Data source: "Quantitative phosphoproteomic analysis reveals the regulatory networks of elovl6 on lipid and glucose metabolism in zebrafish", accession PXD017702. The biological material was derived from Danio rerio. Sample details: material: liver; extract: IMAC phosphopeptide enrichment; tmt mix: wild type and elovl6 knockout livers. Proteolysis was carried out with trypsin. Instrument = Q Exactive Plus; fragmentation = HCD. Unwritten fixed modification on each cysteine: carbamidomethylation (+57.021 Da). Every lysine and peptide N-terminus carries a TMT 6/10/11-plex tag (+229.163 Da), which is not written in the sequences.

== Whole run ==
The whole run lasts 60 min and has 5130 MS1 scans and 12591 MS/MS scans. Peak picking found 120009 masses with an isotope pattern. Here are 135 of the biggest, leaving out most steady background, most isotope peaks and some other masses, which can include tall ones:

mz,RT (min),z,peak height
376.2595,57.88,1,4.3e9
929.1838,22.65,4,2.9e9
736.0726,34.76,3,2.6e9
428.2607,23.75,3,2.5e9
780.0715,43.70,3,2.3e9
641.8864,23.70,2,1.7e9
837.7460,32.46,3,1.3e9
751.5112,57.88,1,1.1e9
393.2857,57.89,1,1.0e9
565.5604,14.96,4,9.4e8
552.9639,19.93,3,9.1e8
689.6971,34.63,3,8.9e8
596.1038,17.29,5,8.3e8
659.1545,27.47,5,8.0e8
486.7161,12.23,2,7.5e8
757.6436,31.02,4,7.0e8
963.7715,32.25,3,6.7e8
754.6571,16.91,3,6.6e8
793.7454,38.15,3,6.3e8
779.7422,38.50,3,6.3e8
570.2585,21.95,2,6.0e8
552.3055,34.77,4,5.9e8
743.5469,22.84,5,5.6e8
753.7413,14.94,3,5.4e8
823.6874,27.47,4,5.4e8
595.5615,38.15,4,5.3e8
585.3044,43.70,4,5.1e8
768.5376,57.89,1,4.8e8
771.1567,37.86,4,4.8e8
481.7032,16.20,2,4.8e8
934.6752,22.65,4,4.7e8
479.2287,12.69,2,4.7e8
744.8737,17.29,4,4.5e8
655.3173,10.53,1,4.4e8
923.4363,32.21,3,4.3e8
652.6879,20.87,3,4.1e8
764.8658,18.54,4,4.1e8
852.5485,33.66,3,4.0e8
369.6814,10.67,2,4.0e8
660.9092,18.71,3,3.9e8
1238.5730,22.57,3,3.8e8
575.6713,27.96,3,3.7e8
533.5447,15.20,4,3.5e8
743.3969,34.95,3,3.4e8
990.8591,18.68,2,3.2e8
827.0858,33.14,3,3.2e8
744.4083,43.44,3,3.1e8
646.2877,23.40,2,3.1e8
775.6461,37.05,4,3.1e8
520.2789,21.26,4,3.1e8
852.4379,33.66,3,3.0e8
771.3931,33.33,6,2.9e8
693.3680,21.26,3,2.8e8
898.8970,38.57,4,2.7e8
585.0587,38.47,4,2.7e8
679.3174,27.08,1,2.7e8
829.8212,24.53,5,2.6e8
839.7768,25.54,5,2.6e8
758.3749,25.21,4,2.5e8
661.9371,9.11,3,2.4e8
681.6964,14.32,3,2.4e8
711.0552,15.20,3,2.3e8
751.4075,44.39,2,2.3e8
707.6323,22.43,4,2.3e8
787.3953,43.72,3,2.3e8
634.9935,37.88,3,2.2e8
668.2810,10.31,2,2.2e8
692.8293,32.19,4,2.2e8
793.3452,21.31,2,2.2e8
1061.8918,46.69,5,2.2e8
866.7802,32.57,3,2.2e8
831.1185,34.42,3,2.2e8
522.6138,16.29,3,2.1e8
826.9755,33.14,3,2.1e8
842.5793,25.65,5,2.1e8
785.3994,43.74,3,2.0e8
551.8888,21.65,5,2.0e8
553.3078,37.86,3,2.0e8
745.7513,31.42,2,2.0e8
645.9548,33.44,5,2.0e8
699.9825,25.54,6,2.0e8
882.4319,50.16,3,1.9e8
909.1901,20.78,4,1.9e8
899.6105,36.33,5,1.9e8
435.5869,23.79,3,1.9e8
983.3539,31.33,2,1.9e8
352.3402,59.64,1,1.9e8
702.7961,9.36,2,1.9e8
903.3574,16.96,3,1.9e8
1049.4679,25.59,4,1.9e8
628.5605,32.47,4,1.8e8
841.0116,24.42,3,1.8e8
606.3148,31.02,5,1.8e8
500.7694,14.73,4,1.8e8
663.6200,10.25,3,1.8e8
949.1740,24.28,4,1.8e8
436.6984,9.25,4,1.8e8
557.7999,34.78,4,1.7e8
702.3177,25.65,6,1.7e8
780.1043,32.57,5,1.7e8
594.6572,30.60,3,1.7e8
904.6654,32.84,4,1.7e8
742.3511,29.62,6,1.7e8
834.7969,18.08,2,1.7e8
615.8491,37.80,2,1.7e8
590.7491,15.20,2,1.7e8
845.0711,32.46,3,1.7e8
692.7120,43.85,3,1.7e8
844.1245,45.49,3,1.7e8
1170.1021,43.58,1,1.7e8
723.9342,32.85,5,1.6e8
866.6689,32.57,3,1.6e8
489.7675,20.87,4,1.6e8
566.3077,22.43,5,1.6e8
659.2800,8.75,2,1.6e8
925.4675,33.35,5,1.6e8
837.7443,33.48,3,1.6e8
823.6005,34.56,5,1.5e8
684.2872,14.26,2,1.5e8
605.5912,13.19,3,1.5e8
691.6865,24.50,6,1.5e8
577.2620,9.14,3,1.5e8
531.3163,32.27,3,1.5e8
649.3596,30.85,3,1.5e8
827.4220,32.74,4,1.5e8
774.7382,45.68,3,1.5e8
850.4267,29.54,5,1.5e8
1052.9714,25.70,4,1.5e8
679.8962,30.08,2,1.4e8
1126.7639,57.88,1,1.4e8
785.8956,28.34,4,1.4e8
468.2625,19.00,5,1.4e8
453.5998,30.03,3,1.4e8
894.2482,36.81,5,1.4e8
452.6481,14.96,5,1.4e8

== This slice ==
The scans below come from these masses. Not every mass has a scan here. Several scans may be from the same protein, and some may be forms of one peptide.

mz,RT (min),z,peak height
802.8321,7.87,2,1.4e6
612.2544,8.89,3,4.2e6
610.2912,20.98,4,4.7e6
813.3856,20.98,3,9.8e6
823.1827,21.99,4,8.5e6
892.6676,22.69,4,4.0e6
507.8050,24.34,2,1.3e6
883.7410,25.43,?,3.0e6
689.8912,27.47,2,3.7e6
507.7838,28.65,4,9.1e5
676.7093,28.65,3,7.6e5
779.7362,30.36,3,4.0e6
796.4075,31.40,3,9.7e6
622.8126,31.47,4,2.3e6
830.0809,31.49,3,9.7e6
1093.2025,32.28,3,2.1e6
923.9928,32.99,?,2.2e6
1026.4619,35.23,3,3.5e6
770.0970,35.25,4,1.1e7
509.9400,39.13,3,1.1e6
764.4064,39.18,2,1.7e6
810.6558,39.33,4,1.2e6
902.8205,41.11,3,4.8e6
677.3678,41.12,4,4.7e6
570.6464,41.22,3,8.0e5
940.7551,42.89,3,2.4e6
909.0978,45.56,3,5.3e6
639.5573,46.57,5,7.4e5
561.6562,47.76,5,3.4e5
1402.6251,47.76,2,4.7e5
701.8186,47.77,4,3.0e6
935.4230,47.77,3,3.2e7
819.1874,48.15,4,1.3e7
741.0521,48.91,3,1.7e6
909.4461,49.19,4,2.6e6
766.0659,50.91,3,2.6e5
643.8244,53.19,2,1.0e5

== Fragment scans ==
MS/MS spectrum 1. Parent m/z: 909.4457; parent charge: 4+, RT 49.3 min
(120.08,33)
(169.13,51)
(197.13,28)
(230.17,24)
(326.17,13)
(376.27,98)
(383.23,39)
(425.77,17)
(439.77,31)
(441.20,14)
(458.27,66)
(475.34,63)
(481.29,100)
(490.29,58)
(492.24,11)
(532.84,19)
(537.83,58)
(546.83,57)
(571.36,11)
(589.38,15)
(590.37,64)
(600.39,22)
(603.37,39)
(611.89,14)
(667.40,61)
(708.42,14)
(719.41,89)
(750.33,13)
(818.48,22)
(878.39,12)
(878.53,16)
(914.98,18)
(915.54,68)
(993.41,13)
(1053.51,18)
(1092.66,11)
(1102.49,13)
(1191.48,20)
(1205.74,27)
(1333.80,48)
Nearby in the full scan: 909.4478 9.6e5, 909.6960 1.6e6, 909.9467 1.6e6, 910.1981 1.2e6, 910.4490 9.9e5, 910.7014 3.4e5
Possible identities:
- VIEHGITLIQPPLS[Phospho]DEEQDS[Phospho]EPVEDVK | 99%
Protein: Si:ch211-107p11.3 (si:ch211-107p11.3, A0A0R4IGR7)
Fragment ions: 481.29 is b7-H2O++ | 376.27 is y1 | 719.41 is y4 | 915.54 is y6 | 458.27 is y6++ | 590.37 is y3 | 475.34 is y2 | 667.40 is b10++ | 537.83 is b8-H2O++ | 490.29 is b7++ | 546.83 is b8++ | 169.13 is internal PV-CO | 1333.80 is b10 | 603.37 is b9++ | 383.23 is b5++ | 439.77 is b6++ | 197.13 is internal PV | 1205.74 is b9 | 230.17 is tag ion | 818.48 is y5 | 878.53 is b6 | 441.20 is internal PVED | 708.42 is b4 | 1102.49 is y17-H3PO4++ | 326.17 is internal EPV | 1092.66 is b8 | 571.36 is b3

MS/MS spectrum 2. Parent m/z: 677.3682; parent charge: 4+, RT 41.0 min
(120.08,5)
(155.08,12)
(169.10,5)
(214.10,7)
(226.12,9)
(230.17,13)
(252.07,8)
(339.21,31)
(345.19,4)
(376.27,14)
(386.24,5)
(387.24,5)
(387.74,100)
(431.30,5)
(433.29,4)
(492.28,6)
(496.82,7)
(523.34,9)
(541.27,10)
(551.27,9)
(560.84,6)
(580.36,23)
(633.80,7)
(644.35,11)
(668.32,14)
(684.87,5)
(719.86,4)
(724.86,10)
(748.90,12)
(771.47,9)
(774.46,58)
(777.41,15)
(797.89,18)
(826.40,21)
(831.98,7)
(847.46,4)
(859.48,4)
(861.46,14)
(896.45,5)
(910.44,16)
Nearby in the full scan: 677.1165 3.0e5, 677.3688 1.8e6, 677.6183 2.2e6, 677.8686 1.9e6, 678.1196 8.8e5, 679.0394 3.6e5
Possible identities:
- DKS[Phospho]PDGQSLQGPALPPGFK | 99%
Protein: GPALPP motifs-containing protein 1 (gpalpp1, Q6DBU2)
Fragment ions: 387.74 is y5++ | 774.46 is y5 | 339.21 is y4++ | 580.36 is y3 | 826.40 is b11++ | 797.89 is b10++ | 910.44 is b13++ | 777.41 is b11-H3PO4++ | 376.27 is y1 | 668.32 is b8-H2O++ | 861.46 is b13-H3PO4++ | 230.17 is tag ion | 155.08 is internal GP | 748.90 is b10-H3PO4++ | 724.86 is b9-H2O++ | 541.27 is b5++ | 771.47 is b3-H3PO4 | 523.34 is y2 | 226.12 is internal GPA | 633.80 is b7++ | 492.28 is b5-H3PO4++ | 169.10 is internal PA | 120.08 is imm(F) | 386.24 is b3-H3PO4++ | 684.87 is b9-H3PO4++ | 345.19 is b1

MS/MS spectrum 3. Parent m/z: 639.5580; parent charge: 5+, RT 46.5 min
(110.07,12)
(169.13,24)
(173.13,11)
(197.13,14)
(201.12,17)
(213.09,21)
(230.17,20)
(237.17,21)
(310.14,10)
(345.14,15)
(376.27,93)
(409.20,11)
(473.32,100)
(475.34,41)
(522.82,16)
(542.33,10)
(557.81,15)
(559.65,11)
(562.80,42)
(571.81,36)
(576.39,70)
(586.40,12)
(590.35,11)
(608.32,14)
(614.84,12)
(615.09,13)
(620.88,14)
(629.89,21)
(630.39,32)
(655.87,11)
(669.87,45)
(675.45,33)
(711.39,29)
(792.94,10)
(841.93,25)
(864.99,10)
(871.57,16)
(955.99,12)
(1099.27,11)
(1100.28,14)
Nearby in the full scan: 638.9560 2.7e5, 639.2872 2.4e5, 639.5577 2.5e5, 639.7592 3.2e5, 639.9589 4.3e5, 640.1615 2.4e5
Possible identities:
- KTSS[Phospho]SLPVTQDLDVTPDPVVTVK | 35%
- KTSSS[Phospho]LPVTQDLDVTPDPVVTVK | 25%
- KTS[Phospho]SSLPVTQDLDVTPDPVVTVK | 20%
- KT[Phospho]SSSLPVTQDLDVTPDPVVTVK | 5%
Protein: Vitellogenin 3, phosvitinless (vtg3, F1QQQ3)
Fragment ions, assuming the first: 376.27 is y1 | 576.39 is y3 | 669.87 is b8++ | 562.80 is b6-H2O++ | 475.34 is y2 | 571.81 is b6++ | 675.45 is y4 | 711.39 is b9-H2O++ | 841.93 is b11++ | 169.13 is internal PV-CO | 213.09 is internal PD | 230.17 is tag ion | 201.12 is internal SL | 871.57 is y6 | 522.82 is b6-H3PO4++ | 345.14 is internal TQD | 197.13 is internal PV | 620.88 is b8-H3PO4++ | 955.99 is b13++ | 173.13 is internal SL-CO | 409.20 is internal PDPV | 542.33 is y8++ | 792.94 is b11-H3PO4++ | 310.14 is internal PDP

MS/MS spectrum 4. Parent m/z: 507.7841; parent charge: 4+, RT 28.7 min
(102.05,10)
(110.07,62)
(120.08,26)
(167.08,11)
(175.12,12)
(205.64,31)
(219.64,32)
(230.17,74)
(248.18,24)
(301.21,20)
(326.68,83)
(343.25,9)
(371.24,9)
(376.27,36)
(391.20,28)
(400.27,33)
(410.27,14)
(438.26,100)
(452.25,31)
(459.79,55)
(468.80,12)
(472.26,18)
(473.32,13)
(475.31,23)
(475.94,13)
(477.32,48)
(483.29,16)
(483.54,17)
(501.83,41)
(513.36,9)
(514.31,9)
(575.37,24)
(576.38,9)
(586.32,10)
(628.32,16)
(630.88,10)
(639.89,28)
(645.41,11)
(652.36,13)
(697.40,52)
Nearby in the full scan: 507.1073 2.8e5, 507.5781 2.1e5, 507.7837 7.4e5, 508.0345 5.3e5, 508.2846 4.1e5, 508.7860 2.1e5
Possible identities:
- AHVDEFKS[Phospho]VTK | 99%
Protein: UTP--glucose-1-phosphate uridylyltransferase (ugp2a, B8JMZ1)
Fragment ions: 438.26 is b2 | 326.68 is b4++ | 230.17 is tag ion | 110.07 is imm(H) | 697.40 is y8-H3PO4++ | 477.32 is y2 | 501.83 is y5-H3PO4++ | 376.27 is y1 | 219.64 is b2++ | 391.20 is b5++ | 639.89 is y7-H3PO4++ | 120.08 is imm(F) | 575.37 is y6-H3PO4++ | 301.21 is b1 | 483.54 is p-H3PO4++++ iso1 | 483.29 is p-H3PO4++++ | 410.27 is a2 | 652.36 is b4 | 645.41 is y4-H3PO4 | 102.05 is imm(E) | 576.38 is y3

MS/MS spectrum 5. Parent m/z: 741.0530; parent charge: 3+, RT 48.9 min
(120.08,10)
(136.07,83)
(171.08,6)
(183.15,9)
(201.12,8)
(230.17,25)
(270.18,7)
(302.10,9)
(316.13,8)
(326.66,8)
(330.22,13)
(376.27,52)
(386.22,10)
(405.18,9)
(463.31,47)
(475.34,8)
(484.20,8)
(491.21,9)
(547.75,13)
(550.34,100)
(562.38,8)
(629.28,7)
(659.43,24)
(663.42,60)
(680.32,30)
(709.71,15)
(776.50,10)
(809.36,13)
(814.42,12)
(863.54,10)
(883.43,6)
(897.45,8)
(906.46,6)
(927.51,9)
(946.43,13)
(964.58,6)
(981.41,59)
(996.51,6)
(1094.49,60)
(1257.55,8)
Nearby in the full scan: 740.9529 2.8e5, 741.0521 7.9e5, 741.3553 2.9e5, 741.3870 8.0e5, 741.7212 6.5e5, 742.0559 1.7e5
Possible identities:
- SS[Phospho]PVEGDLYTSLLSSK | 70%
- S[Phospho]SPVEGDLYTSLLSSK | 30%
Protein: Reticulon (rtn1a, Q4G5V7)
Fragment ions, assuming the first: 550.34 is y3 | 136.07 is imm(Y) | 663.42 is y4 | 1094.49 is b8 | 981.41 is b7 | 376.27 is y1 | 463.31 is y2 | 680.32 is b4 | 230.17 is tag ion | 809.36 is b5 | 386.22 is b2-H3PO4 | 863.54 is y6 | 776.50 is y5 | 302.10 is internal EGD | 484.20 is b2 | 201.12 is internal SL | 1257.55 is b9 | 964.58 is y7 | 883.43 is b7-H3PO4 | 996.51 is b8-H3PO4

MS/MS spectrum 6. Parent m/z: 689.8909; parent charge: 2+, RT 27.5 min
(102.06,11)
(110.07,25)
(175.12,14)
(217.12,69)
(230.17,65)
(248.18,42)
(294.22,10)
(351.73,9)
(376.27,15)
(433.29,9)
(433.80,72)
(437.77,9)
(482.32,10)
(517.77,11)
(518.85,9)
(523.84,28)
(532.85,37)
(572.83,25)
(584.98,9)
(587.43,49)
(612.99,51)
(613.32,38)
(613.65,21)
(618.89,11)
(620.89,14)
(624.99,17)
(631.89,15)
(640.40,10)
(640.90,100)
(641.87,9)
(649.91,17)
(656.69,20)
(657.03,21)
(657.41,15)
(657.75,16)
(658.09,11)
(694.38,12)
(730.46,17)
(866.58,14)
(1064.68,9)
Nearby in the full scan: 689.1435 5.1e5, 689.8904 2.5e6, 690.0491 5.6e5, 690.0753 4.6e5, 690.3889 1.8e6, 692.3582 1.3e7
Possible identities:
- KPLS[Phospho]PTPT | 35%
Protein: Cyclin-dependent kinase inhibitor 1B (cdkn1bb, Q90YX4), if the peptide is right
Fragment ions: 640.90 is p-H3PO4++ | 433.80 is b4-H3PO4++ | 217.12 is y2 | 230.17 is tag ion | 587.43 is b1 | 532.85 is b6-H3PO4++ | 572.83 is b6-H2O++ | 866.58 is b4-H3PO4 | 694.38 is y7-H3PO4 | 102.06 is y1-H2O | 482.32 is b5-H3PO4++ | 1064.68 is b6-H3PO4

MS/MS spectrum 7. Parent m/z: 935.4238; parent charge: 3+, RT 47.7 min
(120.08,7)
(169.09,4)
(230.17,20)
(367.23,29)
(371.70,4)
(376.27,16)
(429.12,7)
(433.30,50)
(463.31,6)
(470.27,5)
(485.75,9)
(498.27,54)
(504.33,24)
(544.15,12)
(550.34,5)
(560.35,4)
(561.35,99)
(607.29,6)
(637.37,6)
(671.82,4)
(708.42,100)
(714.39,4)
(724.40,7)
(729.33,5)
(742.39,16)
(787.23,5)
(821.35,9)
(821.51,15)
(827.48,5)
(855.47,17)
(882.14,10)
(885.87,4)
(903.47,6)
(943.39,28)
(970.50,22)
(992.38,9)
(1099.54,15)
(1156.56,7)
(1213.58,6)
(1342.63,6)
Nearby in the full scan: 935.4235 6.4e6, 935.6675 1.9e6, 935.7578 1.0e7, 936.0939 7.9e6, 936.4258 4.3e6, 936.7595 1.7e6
Possible identities:
- HMPFLDEGGEDS[Phospho]DEDIFGAGK | 99%
Protein: WASH complex subunit 2 isoform X6 (washc2c, A0A8M9PU38)
Fragment ions: 708.42 is y5 | 561.35 is y4 | 498.27 is b2 | 433.30 is y2 | 367.23 is b1 | 943.39 is b15-H3PO4++ | 504.33 is y3 | 970.50 is b6 | 230.17 is tag ion | 855.47 is b5 | 376.27 is y1 | 742.39 is b4 | 821.51 is y6 | 1099.54 is b7 | 485.75 is b6++ | 821.35 is b13-H3PO4++ | 992.38 is b15++ | 120.08 is imm(F) | 1156.56 is b8 | 1342.63 is b10 | 1213.58 is b9 | 607.29 is b9++ | 470.27 is a2 | 827.48 is a5 | 729.33 is b11++ | 714.39 is a4 | 885.87 is b14-H3PO4++ | 371.70 is b4++ | 671.82 is b10++

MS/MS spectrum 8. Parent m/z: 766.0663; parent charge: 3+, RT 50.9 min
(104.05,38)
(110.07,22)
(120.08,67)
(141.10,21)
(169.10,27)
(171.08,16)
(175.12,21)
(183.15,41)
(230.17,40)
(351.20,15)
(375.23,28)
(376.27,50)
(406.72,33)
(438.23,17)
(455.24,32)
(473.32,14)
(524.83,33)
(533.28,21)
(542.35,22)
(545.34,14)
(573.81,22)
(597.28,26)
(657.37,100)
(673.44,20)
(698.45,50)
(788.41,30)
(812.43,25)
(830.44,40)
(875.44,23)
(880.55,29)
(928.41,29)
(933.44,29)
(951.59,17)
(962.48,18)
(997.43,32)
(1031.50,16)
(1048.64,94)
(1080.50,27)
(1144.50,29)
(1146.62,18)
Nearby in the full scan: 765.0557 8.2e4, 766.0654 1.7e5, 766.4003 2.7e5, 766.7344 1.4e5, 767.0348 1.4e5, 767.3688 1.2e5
Possible identities:
- ALQDMSSSTPAIS[Phospho]PLLSIR | 99%
Protein: Phosphatidylinositol 3,4,5-trisphosphate 5-phosphatase 2A (inppl1a, Q2I6J1)
Fragment ions: 657.37 is b4 | 1048.64 is y10-H3PO4 | 698.45 is y6 | 230.17 is tag ion | 104.05 is imm(M) | 524.83 is y10-H3PO4++ | 788.41 is b5 | 933.44 is y17-NH3++ | 880.55 is y8-H3PO4 | 375.23 is y3 | 169.10 is internal PA | 875.44 is b6 | 542.35 is b3 | 573.81 is y10++ | 175.12 is y1 | 141.10 is internal PA-CO | 1146.62 is y10 | 962.48 is b7 | 951.59 is y9-H3PO4 | 1031.50 is b8-H2O

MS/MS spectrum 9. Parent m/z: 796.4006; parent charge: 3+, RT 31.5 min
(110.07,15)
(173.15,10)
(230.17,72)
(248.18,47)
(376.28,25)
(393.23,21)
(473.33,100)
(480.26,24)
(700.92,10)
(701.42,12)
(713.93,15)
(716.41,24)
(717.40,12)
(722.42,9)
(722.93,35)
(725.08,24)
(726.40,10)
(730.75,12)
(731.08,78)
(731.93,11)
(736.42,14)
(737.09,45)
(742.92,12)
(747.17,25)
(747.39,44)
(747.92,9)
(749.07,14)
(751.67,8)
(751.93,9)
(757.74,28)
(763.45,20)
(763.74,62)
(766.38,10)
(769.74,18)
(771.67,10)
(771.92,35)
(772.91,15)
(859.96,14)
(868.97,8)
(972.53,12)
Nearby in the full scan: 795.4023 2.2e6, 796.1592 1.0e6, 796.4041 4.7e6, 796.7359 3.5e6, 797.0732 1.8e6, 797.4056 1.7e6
Possible identities:
- YSPTS[Phospho]PKYSPTS[Phospho]PK | 50%
- YSPTS[Phospho]PKYS[Phospho]PTSPK | 35%
Protein: DNA-directed RNA polymerase subunit (polr2a, A0A0R4IMS9), if the peptide is right
Fragment ions, assuming the first: 473.33 is y2 | 230.17 is tag ion | 763.74 is p-H3PO4+++ | 747.39 is b5-H3PO4 | 722.93 is y9-H3PO4++ | 771.92 is y9++ | 376.28 is y1 | 480.26 is b2 | 393.23 is b1 | 766.38 is b9-H2O++ | 726.40 is b9-H3PO4++

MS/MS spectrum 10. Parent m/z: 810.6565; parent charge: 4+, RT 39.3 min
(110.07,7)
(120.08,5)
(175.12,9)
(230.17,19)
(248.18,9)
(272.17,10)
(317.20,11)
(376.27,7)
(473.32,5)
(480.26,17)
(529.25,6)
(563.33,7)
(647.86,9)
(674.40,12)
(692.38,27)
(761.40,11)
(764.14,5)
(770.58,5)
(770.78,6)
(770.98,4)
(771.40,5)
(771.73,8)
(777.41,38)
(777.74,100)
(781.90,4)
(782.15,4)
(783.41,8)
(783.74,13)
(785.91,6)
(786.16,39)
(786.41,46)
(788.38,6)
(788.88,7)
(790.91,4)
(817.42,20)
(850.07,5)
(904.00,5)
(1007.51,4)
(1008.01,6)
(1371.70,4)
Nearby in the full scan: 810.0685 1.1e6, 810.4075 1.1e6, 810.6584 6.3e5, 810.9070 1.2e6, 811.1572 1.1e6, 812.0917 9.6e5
Possible identities:
- SLFDY[Phospho]REPPTLDSDGETSKPPPPR | 45%
- SLFDYREPPTLDS[Phospho]DGETSKPPPPR | 35%
- SLFDYREPPT[Phospho]LDSDGETSKPPPPR | 5%
Protein: Si:dkey-117m1.4 (si:dkey-117m1.4, A0A8M9Q5Z8)
Fragment ions, assuming the first: 786.41 is p-H3PO4++++ iso1 | 786.16 is p-H3PO4++++ | 692.38 is b4 | 230.17 is tag ion | 317.20 is b1 | 272.17 is y2 | 647.86 is y10++ | 175.12 is y1 | 563.33 is y5 | 850.07 is y20+++ | 120.08 is imm(F)

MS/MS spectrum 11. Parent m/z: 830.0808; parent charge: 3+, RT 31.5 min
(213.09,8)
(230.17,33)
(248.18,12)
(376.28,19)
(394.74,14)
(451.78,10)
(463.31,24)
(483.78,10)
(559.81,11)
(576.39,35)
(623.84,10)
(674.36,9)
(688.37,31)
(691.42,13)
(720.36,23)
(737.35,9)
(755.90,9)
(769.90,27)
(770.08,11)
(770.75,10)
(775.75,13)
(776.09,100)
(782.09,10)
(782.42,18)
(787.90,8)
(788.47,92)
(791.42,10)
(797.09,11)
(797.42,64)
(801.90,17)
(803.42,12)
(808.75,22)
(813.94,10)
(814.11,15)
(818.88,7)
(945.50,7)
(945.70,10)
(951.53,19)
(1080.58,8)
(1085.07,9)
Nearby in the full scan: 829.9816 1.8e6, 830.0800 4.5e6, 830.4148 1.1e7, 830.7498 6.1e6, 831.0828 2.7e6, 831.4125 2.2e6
Possible identities:
- M[Oxidation]KYS[Phospho]SEQEYPDLSK | 90%
- M[Oxidation]KYSS[Phospho]EQEYPDLSK | 5%
Protein: Creatine kinase, brain a isoform X2 (ckba, A0AC58H1L3)
Fragment ions, assuming the first: 788.47 is y5 | 797.42 is p-H3PO4+++ | 576.39 is y3 | 230.17 is tag ion | 463.31 is y2 | 720.36 is b8-H3PO4++ | 808.75 is p-CH4SO+++ | 376.28 is y1 | 951.53 is y6 | 801.90 is b9-H3PO4++ | 394.74 is y5++ | 691.42 is y4 | 483.78 is b4-H3PO4++ | 1080.58 is y7 | 213.09 is internal PD

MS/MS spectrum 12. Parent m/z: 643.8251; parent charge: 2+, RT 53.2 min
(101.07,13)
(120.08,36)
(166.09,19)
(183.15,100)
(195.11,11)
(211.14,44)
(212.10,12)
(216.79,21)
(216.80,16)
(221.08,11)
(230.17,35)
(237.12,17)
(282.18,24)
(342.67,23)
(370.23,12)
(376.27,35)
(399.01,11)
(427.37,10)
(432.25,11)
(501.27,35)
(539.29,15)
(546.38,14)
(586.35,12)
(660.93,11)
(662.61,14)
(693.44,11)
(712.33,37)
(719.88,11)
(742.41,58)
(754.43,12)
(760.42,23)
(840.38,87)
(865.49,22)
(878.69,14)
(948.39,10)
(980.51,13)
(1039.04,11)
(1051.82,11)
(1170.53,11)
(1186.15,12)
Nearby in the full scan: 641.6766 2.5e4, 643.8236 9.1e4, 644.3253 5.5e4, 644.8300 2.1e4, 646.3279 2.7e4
Possible identities: unassigned

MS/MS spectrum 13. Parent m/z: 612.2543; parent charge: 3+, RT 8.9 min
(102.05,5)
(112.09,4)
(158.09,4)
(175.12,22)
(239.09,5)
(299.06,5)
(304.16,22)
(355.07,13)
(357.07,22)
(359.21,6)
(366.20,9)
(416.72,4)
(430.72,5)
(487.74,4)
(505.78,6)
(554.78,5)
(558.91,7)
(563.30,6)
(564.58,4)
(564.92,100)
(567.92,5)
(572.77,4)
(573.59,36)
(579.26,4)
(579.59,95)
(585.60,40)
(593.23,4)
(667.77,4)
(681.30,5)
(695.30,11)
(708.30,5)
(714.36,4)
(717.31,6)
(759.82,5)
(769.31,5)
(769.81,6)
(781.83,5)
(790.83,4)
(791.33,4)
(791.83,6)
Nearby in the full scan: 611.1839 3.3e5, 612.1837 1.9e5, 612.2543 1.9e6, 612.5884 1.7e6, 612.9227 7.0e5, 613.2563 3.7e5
Possible identities:
- ETRDENTS[Phospho]CEER | 80%
- ETRDENT[Phospho]SCEER | 15%
Protein: Vitellogenin 3, phosvitinless (vtg3, F1QQQ3)
Fragment ions, assuming the first: 579.59 is p-H3PO4+++ | 175.12 is y1 | 304.16 is y2 | 366.20 is b4++ | 359.21 is b1 | 717.31 is b10-H3PO4++ | 781.83 is b11-H3PO4++ | 102.05 is imm(E) | 430.72 is b5++ | 158.09 is y1-NH3 | 572.77 is b8-H3PO4++ | 112.09 is imm(R-NH3) | 487.74 is b6++ | 593.23 is y4 | 714.36 is b4-NH3

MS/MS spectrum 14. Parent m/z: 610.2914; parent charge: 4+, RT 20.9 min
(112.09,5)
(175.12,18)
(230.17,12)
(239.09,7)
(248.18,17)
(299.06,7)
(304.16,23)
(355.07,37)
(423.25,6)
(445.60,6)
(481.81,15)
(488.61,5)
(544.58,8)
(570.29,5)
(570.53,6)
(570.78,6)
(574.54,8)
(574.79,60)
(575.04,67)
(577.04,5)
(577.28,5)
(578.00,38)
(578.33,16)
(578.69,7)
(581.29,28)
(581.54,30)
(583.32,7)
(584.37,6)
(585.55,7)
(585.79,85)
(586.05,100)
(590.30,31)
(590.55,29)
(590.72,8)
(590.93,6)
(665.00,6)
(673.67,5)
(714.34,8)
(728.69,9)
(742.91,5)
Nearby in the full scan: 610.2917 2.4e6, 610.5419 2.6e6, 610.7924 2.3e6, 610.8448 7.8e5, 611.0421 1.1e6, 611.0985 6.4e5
Possible identities:
- VFKETRDENTS[Phospho]CEER | 60%
- VFKETRDENT[Phospho]SCEER | 20%
- VFKET[Phospho]RDENTSCEER | 5%
Protein: Vitellogenin 3, phosvitinless (vtg3, F1QQQ3)
Fragment ions, assuming the first: 586.05 is p-H3PO4++++ iso1 | 585.79 is p-H3PO4++++ | 304.16 is y2 | 175.12 is y1 | 481.81 is b4++ | 230.17 is tag ion | 445.60 is b7+++ | 112.09 is imm(R-NH3) | 488.61 is b8+++

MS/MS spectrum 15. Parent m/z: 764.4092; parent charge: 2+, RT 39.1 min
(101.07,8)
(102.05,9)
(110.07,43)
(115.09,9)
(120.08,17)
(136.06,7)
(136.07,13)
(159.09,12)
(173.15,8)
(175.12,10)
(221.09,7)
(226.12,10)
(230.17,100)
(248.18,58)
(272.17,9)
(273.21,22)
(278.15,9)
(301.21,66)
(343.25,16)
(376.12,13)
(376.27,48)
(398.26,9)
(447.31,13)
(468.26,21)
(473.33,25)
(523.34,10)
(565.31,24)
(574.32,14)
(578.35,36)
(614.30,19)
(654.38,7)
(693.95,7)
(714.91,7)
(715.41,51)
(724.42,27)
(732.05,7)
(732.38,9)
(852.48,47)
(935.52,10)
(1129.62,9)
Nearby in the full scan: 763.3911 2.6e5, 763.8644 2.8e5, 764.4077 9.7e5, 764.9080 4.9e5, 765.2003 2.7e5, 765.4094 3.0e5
Possible identities:
- APPT[Phospho]PTMFK | 95%
Protein: Palmitoyltransferase ZDHHC5-A (zdhhc5a, Q2THW0)
Fragment ions: 230.17 is tag ion | 301.21 is b1 | 715.41 is p-H3PO4++ | 376.27 is y1 | 852.48 is y5 | 578.35 is b4-H3PO4 | 565.31 is y8-H3PO4++ | 273.21 is a1 | 468.26 is y6-H3PO4++ | 614.30 is y8++ | 120.08 is imm(F) | 376.12 is internal PPT[Phospho] | 935.52 is y6-H3PO4 | 523.34 is y2 | 398.26 is b2 | 1129.62 is y8-H3PO4 | 654.38 is y3

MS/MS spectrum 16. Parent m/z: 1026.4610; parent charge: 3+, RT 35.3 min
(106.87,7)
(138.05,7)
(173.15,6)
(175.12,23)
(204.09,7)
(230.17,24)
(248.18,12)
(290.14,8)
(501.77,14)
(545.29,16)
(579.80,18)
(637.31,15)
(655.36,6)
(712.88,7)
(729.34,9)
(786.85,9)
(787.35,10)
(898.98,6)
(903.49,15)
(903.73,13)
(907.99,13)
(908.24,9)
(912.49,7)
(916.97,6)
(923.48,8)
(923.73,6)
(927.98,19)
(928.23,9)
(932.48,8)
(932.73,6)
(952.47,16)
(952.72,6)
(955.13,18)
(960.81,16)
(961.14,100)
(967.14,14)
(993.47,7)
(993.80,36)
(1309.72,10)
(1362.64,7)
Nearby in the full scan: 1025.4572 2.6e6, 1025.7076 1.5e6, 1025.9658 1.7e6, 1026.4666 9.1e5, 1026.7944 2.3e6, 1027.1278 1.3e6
Possible identities:
- KSELMFDDS[Phospho]DDSS[Phospho]PEKEDR | 45%
- KSELMFDDS[Phospho]DDS[Phospho]SPEKEDR | 45%
Protein: PAX-interacting protein 1 (paxip1, Q5XIY8)
Fragment ions, assuming the first: 993.80 is p-H3PO4+++ | 230.17 is tag ion | 175.12 is y1 | 579.80 is y8-H3PO4++ | 637.31 is y9-H3PO4++ | 501.77 is y6++ | 1309.72 is b7 | 290.14 is y2 | 712.88 is b8++ | 655.36 is b7++

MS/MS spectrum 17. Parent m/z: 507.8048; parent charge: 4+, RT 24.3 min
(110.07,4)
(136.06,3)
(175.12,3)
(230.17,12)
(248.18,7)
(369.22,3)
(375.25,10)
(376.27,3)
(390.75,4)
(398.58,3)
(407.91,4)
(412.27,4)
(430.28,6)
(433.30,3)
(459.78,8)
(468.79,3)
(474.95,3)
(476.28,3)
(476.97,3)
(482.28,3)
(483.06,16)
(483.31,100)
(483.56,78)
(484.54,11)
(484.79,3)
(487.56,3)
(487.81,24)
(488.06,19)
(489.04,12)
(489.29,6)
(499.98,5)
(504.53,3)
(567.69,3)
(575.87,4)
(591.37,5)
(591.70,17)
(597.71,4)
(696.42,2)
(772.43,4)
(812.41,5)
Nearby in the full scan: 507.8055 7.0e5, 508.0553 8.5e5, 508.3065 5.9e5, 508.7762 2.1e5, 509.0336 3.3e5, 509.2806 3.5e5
Possible identities:
- SIPPRPKPPS[Phospho]GK | 70%
Protein: Epidermal growth factor receptor substrate 15-like 1 isoform X1 (eps15l1a, A0A8M9PFY2), if the peptide is right
Fragment ions: 483.31 is p-H3PO4++++ | 483.56 is p-H3PO4++++ iso1 | 230.17 is tag ion | 430.28 is b2 | 575.87 is y7-H3PO4++ | 390.75 is b5++ | 412.27 is b7+++ | 376.27 is y1 | 476.97 is b9+++ | 433.30 is y2 | 696.42 is y5-H3PO4

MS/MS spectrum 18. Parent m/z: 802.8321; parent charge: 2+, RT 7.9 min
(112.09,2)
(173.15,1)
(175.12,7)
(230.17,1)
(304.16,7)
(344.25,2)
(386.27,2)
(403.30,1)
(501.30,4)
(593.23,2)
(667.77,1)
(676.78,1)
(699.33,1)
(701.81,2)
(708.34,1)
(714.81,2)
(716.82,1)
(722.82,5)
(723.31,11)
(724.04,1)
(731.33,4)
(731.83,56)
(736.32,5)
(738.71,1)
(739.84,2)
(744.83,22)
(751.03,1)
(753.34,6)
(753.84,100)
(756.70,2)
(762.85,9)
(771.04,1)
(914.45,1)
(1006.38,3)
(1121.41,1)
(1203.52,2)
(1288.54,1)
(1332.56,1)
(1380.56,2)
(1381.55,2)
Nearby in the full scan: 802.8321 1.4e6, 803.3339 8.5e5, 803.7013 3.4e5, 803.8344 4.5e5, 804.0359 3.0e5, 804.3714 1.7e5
Possible identities:
- RDENTS[Phospho]CEER | 70%
- RDENT[Phospho]SCEER | 25%
Protein: Vitellogenin 3, phosvitinless (vtg3, F1QQQ3)
Fragment ions, assuming the first: 753.84 is p-H3PO4++ | 175.12 is y1 | 304.16 is y2 | 501.30 is b2 | 1006.38 is y8-H3PO4 | 386.27 is b1 | 112.09 is imm(R-NH3) | 593.23 is y4 | 1203.52 is b8-H3PO4 | 1332.56 is b9-H3PO4 | 1121.41 is y9-H3PO4 | 230.17 is tag ion | 914.45 is b6-H3PO4

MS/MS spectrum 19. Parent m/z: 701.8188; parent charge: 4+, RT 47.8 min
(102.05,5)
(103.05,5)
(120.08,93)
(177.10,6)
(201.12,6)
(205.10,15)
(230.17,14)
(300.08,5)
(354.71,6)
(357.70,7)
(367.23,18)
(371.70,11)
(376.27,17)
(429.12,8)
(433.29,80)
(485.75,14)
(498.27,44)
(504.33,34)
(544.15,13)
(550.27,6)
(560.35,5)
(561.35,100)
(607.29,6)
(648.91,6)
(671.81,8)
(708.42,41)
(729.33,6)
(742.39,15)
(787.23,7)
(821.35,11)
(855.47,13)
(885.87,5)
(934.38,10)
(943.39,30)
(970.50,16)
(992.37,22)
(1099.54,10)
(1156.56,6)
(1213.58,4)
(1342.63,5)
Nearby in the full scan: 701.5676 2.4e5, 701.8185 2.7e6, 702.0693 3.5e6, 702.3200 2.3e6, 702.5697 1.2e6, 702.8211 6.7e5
The same neutral mass as scan 7, at another charge and at about the same time. Shared peaks include scan 7's b10++, b11++, b15++, y1, y2, y3, y4 and y5.
Possible identities:
- HMPFLDEGGEDS[Phospho]DEDIFGAGK | 99%
Protein: WASH complex subunit 2 isoform X6 (washc2c, A0A8M9PU38)
Fragment ions: 561.35 is y4 | 120.08 is imm(F) | 433.29 is y2 | 498.27 is b2 | 708.42 is y5 | 504.33 is y3 | 943.39 is b15-H3PO4++ | 992.37 is b15++ | 367.23 is b1 | 376.27 is y1 | 970.50 is b6 | 205.10 is internal FG | 742.39 is b4 | 485.75 is b6++ | 230.17 is tag ion | 855.47 is b5 | 821.35 is b13-H3PO4++ | 371.70 is b4++ | 1099.54 is b7 | 671.81 is b10++ | 1156.56 is b8 | 354.71 is y5++ | 550.27 is b7++ | 607.29 is b9++ | 729.33 is b11++ | 177.10 is internal FG-CO | 1342.63 is b10 | 102.05 is imm(E) | 885.87 is b14-H3PO4++ | 1213.58 is b9

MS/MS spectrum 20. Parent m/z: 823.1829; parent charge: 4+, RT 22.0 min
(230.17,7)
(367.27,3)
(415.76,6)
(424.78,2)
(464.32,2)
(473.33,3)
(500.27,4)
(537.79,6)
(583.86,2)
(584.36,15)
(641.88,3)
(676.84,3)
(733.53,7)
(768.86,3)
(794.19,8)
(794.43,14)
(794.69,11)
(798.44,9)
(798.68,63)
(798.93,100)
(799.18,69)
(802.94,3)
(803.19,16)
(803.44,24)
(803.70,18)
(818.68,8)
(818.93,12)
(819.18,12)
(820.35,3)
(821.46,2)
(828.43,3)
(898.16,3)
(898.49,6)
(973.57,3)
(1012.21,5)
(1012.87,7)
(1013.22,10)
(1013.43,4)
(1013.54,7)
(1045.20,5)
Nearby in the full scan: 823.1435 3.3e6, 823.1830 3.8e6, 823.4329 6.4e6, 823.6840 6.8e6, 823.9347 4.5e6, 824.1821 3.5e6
Possible identities:
- SNS[Phospho]TECLSRPTCESSKPKPK | 40%
- S[Phospho]NSTECLSRPTCESSKPKPK | 40%
- SNST[Phospho]ECLSRPTCESSKPKPK | 5%
Protein: Rho GTPase-activating protein 15 (arhgap15, B0S8J8)
Fragment ions, assuming the first: 798.93 is p-H3PO4++++ iso1 | 799.18 is p-H3PO4++++ iso2 | 798.68 is p-H3PO4++++ | 818.93 is p-NH3++++ | 819.18 is p-NH3++++ iso1 | 818.68 is p-H2O++++ | 230.17 is tag ion | 898.49 is y17+++ iso1 | 500.27 is b3-H3PO4 | 973.57 is y11++ | 898.16 is y17+++ | 473.33 is y2 | 821.46 is y15+++ | 464.32 is y4++

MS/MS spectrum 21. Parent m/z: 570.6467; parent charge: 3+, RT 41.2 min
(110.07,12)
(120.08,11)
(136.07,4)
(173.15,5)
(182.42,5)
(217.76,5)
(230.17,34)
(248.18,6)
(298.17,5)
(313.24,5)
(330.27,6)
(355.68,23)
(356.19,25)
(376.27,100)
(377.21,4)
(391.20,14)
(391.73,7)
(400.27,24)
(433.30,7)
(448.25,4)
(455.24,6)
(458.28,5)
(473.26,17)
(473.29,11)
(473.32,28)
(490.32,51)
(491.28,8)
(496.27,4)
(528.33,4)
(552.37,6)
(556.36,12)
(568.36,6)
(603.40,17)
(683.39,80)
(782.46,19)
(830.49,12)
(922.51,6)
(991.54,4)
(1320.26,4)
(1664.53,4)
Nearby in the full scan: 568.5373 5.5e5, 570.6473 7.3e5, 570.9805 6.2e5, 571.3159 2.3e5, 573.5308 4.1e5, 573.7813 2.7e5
Possible identities:
- GLPADVAS[Phospho]SLNK | 65%
- GLPADVASS[Phospho]LNK | 30%
Protein: UTP--glucose-1-phosphate uridylyltransferase (ugp2a, B8JMZ1)
Fragment ions, assuming the first: 376.27 is y1 | 683.39 is b5 | 490.32 is y2 | 230.17 is tag ion | 400.27 is b2 | 782.46 is b6 | 603.40 is y3 | 830.49 is y6-H3PO4 | 473.29 is y2-NH3 | 922.51 is b8-H3PO4 | 568.36 is b4

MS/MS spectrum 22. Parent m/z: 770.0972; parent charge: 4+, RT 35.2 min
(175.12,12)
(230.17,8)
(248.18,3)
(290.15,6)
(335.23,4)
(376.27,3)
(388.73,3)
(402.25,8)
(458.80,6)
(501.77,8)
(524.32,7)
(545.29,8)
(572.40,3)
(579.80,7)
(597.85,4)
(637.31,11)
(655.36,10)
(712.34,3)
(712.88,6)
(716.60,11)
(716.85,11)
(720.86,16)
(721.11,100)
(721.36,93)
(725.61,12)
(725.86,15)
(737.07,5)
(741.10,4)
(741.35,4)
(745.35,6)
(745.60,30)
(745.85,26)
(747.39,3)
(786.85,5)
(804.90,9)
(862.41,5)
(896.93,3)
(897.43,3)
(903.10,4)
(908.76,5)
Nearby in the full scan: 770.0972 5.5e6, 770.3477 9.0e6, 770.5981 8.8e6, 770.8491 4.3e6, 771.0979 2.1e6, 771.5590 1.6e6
Possible identities:
- KSELMFDDS[Phospho]DDS[Phospho]SPEKEDR | 65%
- KSELMFDDS[Phospho]DDSS[Phospho]PEKEDR | 30%
Protein: PAX-interacting protein 1 (paxip1, Q5XIY8)
Fragment ions, assuming the first: 745.60 is p-H3PO4++++ | 745.85 is p-H3PO4++++ iso1 | 175.12 is y1 | 637.31 is y9-H3PO4++ | 655.36 is b7++ | 804.90 is b10-H3PO4++ | 545.29 is y7++ | 501.77 is y6++ | 402.25 is b3++ | 230.17 is tag ion | 524.32 is b5++ | 579.80 is y8-H3PO4++ | 712.88 is b8++ | 458.80 is b4++ | 290.15 is y2 | 862.41 is b11-H3PO4++ | 597.85 is b6++ | 388.73 is y4++ | 747.39 is b9-H3PO4++

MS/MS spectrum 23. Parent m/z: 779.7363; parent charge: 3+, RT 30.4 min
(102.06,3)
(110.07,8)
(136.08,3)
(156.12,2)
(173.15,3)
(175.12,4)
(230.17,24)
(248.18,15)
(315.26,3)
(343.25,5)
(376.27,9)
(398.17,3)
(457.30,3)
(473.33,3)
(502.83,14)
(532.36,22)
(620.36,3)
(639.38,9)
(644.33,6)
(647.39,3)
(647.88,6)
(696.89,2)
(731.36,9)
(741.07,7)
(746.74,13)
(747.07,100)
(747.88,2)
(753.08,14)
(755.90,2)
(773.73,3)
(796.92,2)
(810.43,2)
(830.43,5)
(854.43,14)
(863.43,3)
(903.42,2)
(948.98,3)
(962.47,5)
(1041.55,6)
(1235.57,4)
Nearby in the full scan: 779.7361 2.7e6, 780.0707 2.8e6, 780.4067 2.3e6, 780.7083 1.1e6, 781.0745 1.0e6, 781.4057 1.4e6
Possible identities:
- LNYSAS[Phospho]DSADKN[Deamidated]GVK | 90%
Protein: Rho GTPase-activating protein 15 (arhgap15, B0S8J8)
Fragment ions: 747.07 is p-H3PO4+++ | 230.17 is tag ion | 532.36 is y3 | 854.43 is b12-H3PO4++ | 502.83 is y5++ | 639.38 is y8++ | 376.27 is y1 | 962.47 is b7-H3PO4 | 343.25 is b1 | 1235.57 is b10-H3PO4 | 773.73 is p-H2O+++ | 457.30 is b2 | 647.39 is y4 | 136.08 is imm(Y) | 948.98 is y14-H3PO4++ | 620.36 is b3 | 315.26 is a1 | 810.43 is y12-H3PO4++ | 696.89 is y9++ | 903.42 is b12++ | 796.92 is b11-H3PO4++

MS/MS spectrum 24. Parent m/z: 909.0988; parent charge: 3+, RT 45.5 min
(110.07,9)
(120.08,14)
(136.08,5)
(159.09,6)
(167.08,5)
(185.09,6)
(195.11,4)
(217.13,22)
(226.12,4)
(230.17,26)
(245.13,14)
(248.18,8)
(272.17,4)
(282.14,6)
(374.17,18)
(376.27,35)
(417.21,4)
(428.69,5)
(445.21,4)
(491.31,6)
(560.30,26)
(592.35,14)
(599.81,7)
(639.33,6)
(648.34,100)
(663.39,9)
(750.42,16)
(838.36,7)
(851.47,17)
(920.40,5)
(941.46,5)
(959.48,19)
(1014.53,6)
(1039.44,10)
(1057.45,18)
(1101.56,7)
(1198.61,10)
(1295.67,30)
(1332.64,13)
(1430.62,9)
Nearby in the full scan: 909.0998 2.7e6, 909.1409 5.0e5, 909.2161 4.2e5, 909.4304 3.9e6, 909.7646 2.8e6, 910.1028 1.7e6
Possible identities:
- GGFS[Phospho]PTSNPFEPPSYTSATDK | 98%
Protein: Reticulon (rtn1a, Q4G5V7)
Fragment ions: 648.34 is y10++ | 376.27 is y1 | 1295.67 is y10 | 230.17 is tag ion | 560.30 is b4-H3PO4 | 217.13 is internal PF-CO | 959.48 is b8-H3PO4 | 1057.45 is b8 | 374.17 is internal PFE | 851.47 is y6 | 750.42 is y5 | 245.13 is internal PF | 592.35 is y3 | 120.08 is imm(F) | 1332.64 is b11-H3PO4 | 1039.44 is b8-H2O | 1198.61 is y9 | 663.39 is y4 | 1430.62 is b11 | 599.81 is y9++ | 1101.56 is y8 | 838.36 is b6-H2O | 282.14 is internal PPS | 639.33 is y10-H2O++ | 185.09 is internal PS | 1014.53 is y7 | 136.08 is imm(Y) | 167.08 is internal PS-H2O | 445.21 is internal PPSY | 195.11 is internal PP

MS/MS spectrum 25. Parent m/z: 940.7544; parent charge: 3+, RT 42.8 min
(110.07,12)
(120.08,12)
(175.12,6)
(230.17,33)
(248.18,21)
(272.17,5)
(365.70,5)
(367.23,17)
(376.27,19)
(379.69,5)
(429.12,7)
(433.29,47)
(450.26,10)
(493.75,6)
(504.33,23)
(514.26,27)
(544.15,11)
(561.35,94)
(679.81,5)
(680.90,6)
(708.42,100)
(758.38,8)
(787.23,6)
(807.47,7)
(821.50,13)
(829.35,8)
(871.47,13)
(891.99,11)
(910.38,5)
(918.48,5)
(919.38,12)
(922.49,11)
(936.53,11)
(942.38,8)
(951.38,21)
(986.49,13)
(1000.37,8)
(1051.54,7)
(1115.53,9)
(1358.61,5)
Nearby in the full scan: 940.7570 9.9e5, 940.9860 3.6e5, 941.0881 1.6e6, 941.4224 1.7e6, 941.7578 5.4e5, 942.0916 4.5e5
Against scan 7, the neutral mass is about 15.99 Da heavier. Recurring here: that scan's b1, y1, y2, y3, y4, y5 and y6. Moved by the same mass, divided by the ion's charge: scan 7's b2 to 514.26, b4 to 758.38, b4++ to 379.69, b5 to 871.47, b6 to 986.49.
Possible identities:
- HM[Oxidation]PFLDEGGEDS[Phospho]DEDIFGAGK | 99%
Protein: WASH complex subunit 2 isoform X6 (washc2c, A0A8M9PU38)
Fragment ions: 708.42 is y5 | 561.35 is y4 | 433.29 is y2 | 230.17 is tag ion | 514.26 is b2 | 504.33 is y3 | 951.38 is b15-H3PO4++ | 376.27 is y1 | 367.23 is b1 | 821.50 is y6 | 986.49 is b6 | 871.47 is b5 | 120.08 is imm(F) | 110.07 is imm(H) | 936.53 is y7 | 922.49 is b6-CH4SO | 450.26 is b2-CH4SO | 1115.53 is b7 | 829.35 is b13-H3PO4++ | 758.38 is b4 | 1000.37 is b15++ | 1051.54 is b7-CH4SO | 807.47 is b5-CH4SO | 493.75 is b6++ | 379.69 is b4++ | 679.81 is b10++ | 1358.61 is b10

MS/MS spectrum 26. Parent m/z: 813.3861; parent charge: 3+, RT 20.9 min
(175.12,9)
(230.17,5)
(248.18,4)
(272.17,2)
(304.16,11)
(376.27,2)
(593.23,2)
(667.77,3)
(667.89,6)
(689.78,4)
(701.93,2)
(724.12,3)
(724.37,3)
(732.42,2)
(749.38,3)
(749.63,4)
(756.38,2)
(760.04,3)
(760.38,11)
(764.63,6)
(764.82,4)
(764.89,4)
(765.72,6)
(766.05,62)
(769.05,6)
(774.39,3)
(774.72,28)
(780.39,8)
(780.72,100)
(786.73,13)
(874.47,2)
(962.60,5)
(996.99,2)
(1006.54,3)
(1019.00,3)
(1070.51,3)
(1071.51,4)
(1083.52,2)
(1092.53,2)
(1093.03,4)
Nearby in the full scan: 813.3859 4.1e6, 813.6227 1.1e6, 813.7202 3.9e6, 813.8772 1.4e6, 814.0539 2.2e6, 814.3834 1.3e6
Possible identities:
- VFKETRDENTS[Phospho]CEER | 70%
- VFKETRDENT[Phospho]SCEER | 15%
Protein: Vitellogenin 3, phosvitinless (vtg3, F1QQQ3)
Fragment ions, assuming the first: 780.72 is p-H3PO4+++ | 304.16 is y2 | 175.12 is y1 | 667.89 is b7++ | 230.17 is tag ion | 962.60 is b4 | 689.78 is y11-H3PO4++ | 1019.00 is b13-H3PO4++ | 1083.52 is b14-H3PO4++ | 874.47 is b11-H3PO4++ | 732.42 is b8++ | 593.23 is y4

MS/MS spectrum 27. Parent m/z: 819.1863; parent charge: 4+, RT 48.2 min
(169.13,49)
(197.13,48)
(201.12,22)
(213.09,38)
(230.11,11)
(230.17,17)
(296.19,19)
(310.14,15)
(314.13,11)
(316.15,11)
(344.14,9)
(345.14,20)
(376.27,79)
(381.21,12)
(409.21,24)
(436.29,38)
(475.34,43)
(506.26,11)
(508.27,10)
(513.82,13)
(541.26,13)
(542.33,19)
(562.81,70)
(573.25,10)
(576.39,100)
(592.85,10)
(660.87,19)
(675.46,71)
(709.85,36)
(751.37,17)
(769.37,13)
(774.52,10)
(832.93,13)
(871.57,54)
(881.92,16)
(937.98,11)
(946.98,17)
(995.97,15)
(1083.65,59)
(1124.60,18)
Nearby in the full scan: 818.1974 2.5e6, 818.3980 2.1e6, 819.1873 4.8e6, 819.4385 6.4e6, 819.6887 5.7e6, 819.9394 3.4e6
Possible identities:
- KTS[Phospho]SS[Phospho]LPVTQDLDVTPDPVVTVK | 25%
- KTSS[Phospho]S[Phospho]LPVTQDLDVTPDPVVTVK | 25%
- KTS[Phospho]S[Phospho]SLPVTQDLDVTPDPVVTVK | 20%
- KT[Phospho]SSS[Phospho]LPVTQDLDVTPDPVVTVK | 10%
Protein: Vitellogenin 3, phosvitinless (vtg3, F1QQQ3), if the peptide is right
Fragment ions, assuming the first: 576.39 is y3 | 376.27 is y1 | 675.46 is y4 | 562.81 is b6-H3PO4++ | 1083.65 is y8 | 871.57 is y6 | 169.13 is internal PV-CO | 197.13 is internal PV | 475.34 is y2 | 213.09 is internal PD | 436.29 is y6++ | 709.85 is b8++ | 409.21 is internal PDPV | 201.12 is internal VT | 345.14 is internal TQD | 296.19 is internal PVV | 660.87 is b8-H3PO4++ | 542.33 is y8++ | 1124.60 is b6-H3PO4 | 230.17 is tag ion | 946.98 is b13-H3PO4++ | 751.37 is b9-H2O++ | 881.92 is b11++ | 310.14 is internal PDP | 995.97 is b13++ | 541.26 is internal PVTQD | 832.93 is b11-H3PO4++ | 230.11 is internal TQ | 316.15 is internal DVT | 314.13 is internal TPD | 506.26 is b5-H3PO4++ | 508.27 is internal PDPVV | 774.52 is y5 | 592.85 is y9++ | 344.14 is internal DLD

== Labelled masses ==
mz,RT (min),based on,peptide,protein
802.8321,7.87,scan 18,RDENTS[Phospho]CEER (site uncertain),vtg3
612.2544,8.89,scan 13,ETRDENTS[Phospho]CEER (site uncertain),vtg3
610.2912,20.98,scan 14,VFKETRDENTS[Phospho]CEER (site uncertain),vtg3
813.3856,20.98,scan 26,VFKETRDENTS[Phospho]CEER (site uncertain),vtg3
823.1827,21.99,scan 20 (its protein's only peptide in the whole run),SNS[Phospho]TECLSRPTCESSKPKPK (site uncertain),arhgap15 (rests on one peptide)
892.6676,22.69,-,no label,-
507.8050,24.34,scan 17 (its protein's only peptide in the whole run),SIPPRPKPPS[Phospho]GK (uncertain),"eps15l1a, if the peptide is right (rests on one peptide)"
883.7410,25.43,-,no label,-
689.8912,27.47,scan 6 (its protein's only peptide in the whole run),KPLS[Phospho]PTPT (only a guess),"cdkn1bb, if the peptide is right (rests on one peptide)"
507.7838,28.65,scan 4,AHVDEFKS[Phospho]VTK,ugp2a
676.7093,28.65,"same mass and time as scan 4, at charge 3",AHVDEFKS[Phospho]VTK,ugp2a
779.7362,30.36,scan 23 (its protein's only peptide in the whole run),LNYSAS[Phospho]DSADKN[Deamidated]GVK,arhgap15 (rests on one peptide)
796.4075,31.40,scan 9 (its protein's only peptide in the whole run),YSPTS[Phospho]PKYSPTS[Phospho]PK (only a guess),"polr2a, if the peptide is right (rests on one peptide)"
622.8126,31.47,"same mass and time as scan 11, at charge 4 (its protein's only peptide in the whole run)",M[Oxidation]KYS[Phospho]SEQEYPDLSK (site uncertain),ckba (rests on one peptide)
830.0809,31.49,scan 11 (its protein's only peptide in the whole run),M[Oxidation]KYS[Phospho]SEQEYPDLSK (site uncertain),ckba (rests on one peptide)
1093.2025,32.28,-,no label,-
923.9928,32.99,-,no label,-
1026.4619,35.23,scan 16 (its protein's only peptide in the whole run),KSELMFDDS[Phospho]DDSS[Phospho]PEKEDR (site uncertain),paxip1 (rests on one peptide)
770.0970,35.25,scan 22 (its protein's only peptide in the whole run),KSELMFDDS[Phospho]DDS[Phospho]SPEKEDR (site uncertain),paxip1 (rests on one peptide)
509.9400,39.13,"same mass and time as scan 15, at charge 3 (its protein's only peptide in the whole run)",APPT[Phospho]PTMFK,zdhhc5a (rests on one peptide)
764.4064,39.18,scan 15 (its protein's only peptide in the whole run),APPT[Phospho]PTMFK,zdhhc5a (rests on one peptide)
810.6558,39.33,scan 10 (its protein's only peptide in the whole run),SLFDY[Phospho]REPPTLDSDGETSKPPPPR (site uncertain),si:dkey-117m1.4 (rests on one peptide)
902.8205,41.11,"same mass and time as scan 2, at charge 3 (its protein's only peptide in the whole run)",DKS[Phospho]PDGQSLQGPALPPGFK,gpalpp1 (rests on one peptide)
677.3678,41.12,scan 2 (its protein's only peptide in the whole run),DKS[Phospho]PDGQSLQGPALPPGFK,gpalpp1 (rests on one peptide)
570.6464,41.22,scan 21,GLPADVAS[Phospho]SLNK (site uncertain),ugp2a
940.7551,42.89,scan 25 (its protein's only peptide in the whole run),HM[Oxidation]PFLDEGGEDS[Phospho]DEDIFGAGK,washc2c (rests on one peptide)
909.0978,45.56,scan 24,GGFS[Phospho]PTSNPFEPPSYTSATDK,rtn1a
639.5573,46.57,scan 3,KTSS[Phospho]SLPVTQDLDVTPDPVVTVK (site uncertain),vtg3
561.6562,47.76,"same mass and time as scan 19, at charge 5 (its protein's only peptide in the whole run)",HMPFLDEGGEDS[Phospho]DEDIFGAGK,washc2c (rests on one peptide)
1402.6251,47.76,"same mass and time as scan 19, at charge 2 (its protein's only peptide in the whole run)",HMPFLDEGGEDS[Phospho]DEDIFGAGK,washc2c (rests on one peptide)
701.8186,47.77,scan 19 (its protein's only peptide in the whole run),HMPFLDEGGEDS[Phospho]DEDIFGAGK,washc2c (rests on one peptide)
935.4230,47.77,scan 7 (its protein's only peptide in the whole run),HMPFLDEGGEDS[Phospho]DEDIFGAGK,washc2c (rests on one peptide)
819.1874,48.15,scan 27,KTS[Phospho]SS[Phospho]LPVTQDLDVTPDPVVTVK (only a guess),"vtg3, if the peptide is right"
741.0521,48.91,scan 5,SS[Phospho]PVEGDLYTSLLSSK (site uncertain),rtn1a
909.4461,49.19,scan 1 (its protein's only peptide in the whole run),VIEHGITLIQPPLS[Phospho]DEEQDS[Phospho]EPVEDVK,si:ch211-107p11.3 (rests on one peptide)
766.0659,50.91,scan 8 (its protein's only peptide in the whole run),ALQDMSSSTPAIS[Phospho]PLLSIR,inppl1a (rests on one peptide)
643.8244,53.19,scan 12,no label,-

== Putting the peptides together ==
- Scans 3, 13, 14, 18 and 26: 4 peptides of Vitellogenin 3, phosvitinless (vtg3, F1QQQ3). These scans cover residues 1038-1075 of its 1253 residues. Scan 27 may belong here too.
- Scans 4 and 21: 2 peptides of UTP--glucose-1-phosphate uridylyltransferase (ugp2a, B8JMZ1). These scans cover residues 95-106 and 312-322 of its 507 residues.
- Scans 5 and 24: 2 peptides of Reticulon (rtn1a, Q4G5V7). These scans cover residues 73-88 and 419-439 of its 818 residues.
- Scans 20 and 23: 2 peptides of Rho GTPase-activating protein 15 (arhgap15, B0S8J8). These scans cover residues 195-214 and 228-242 of its 465 residues.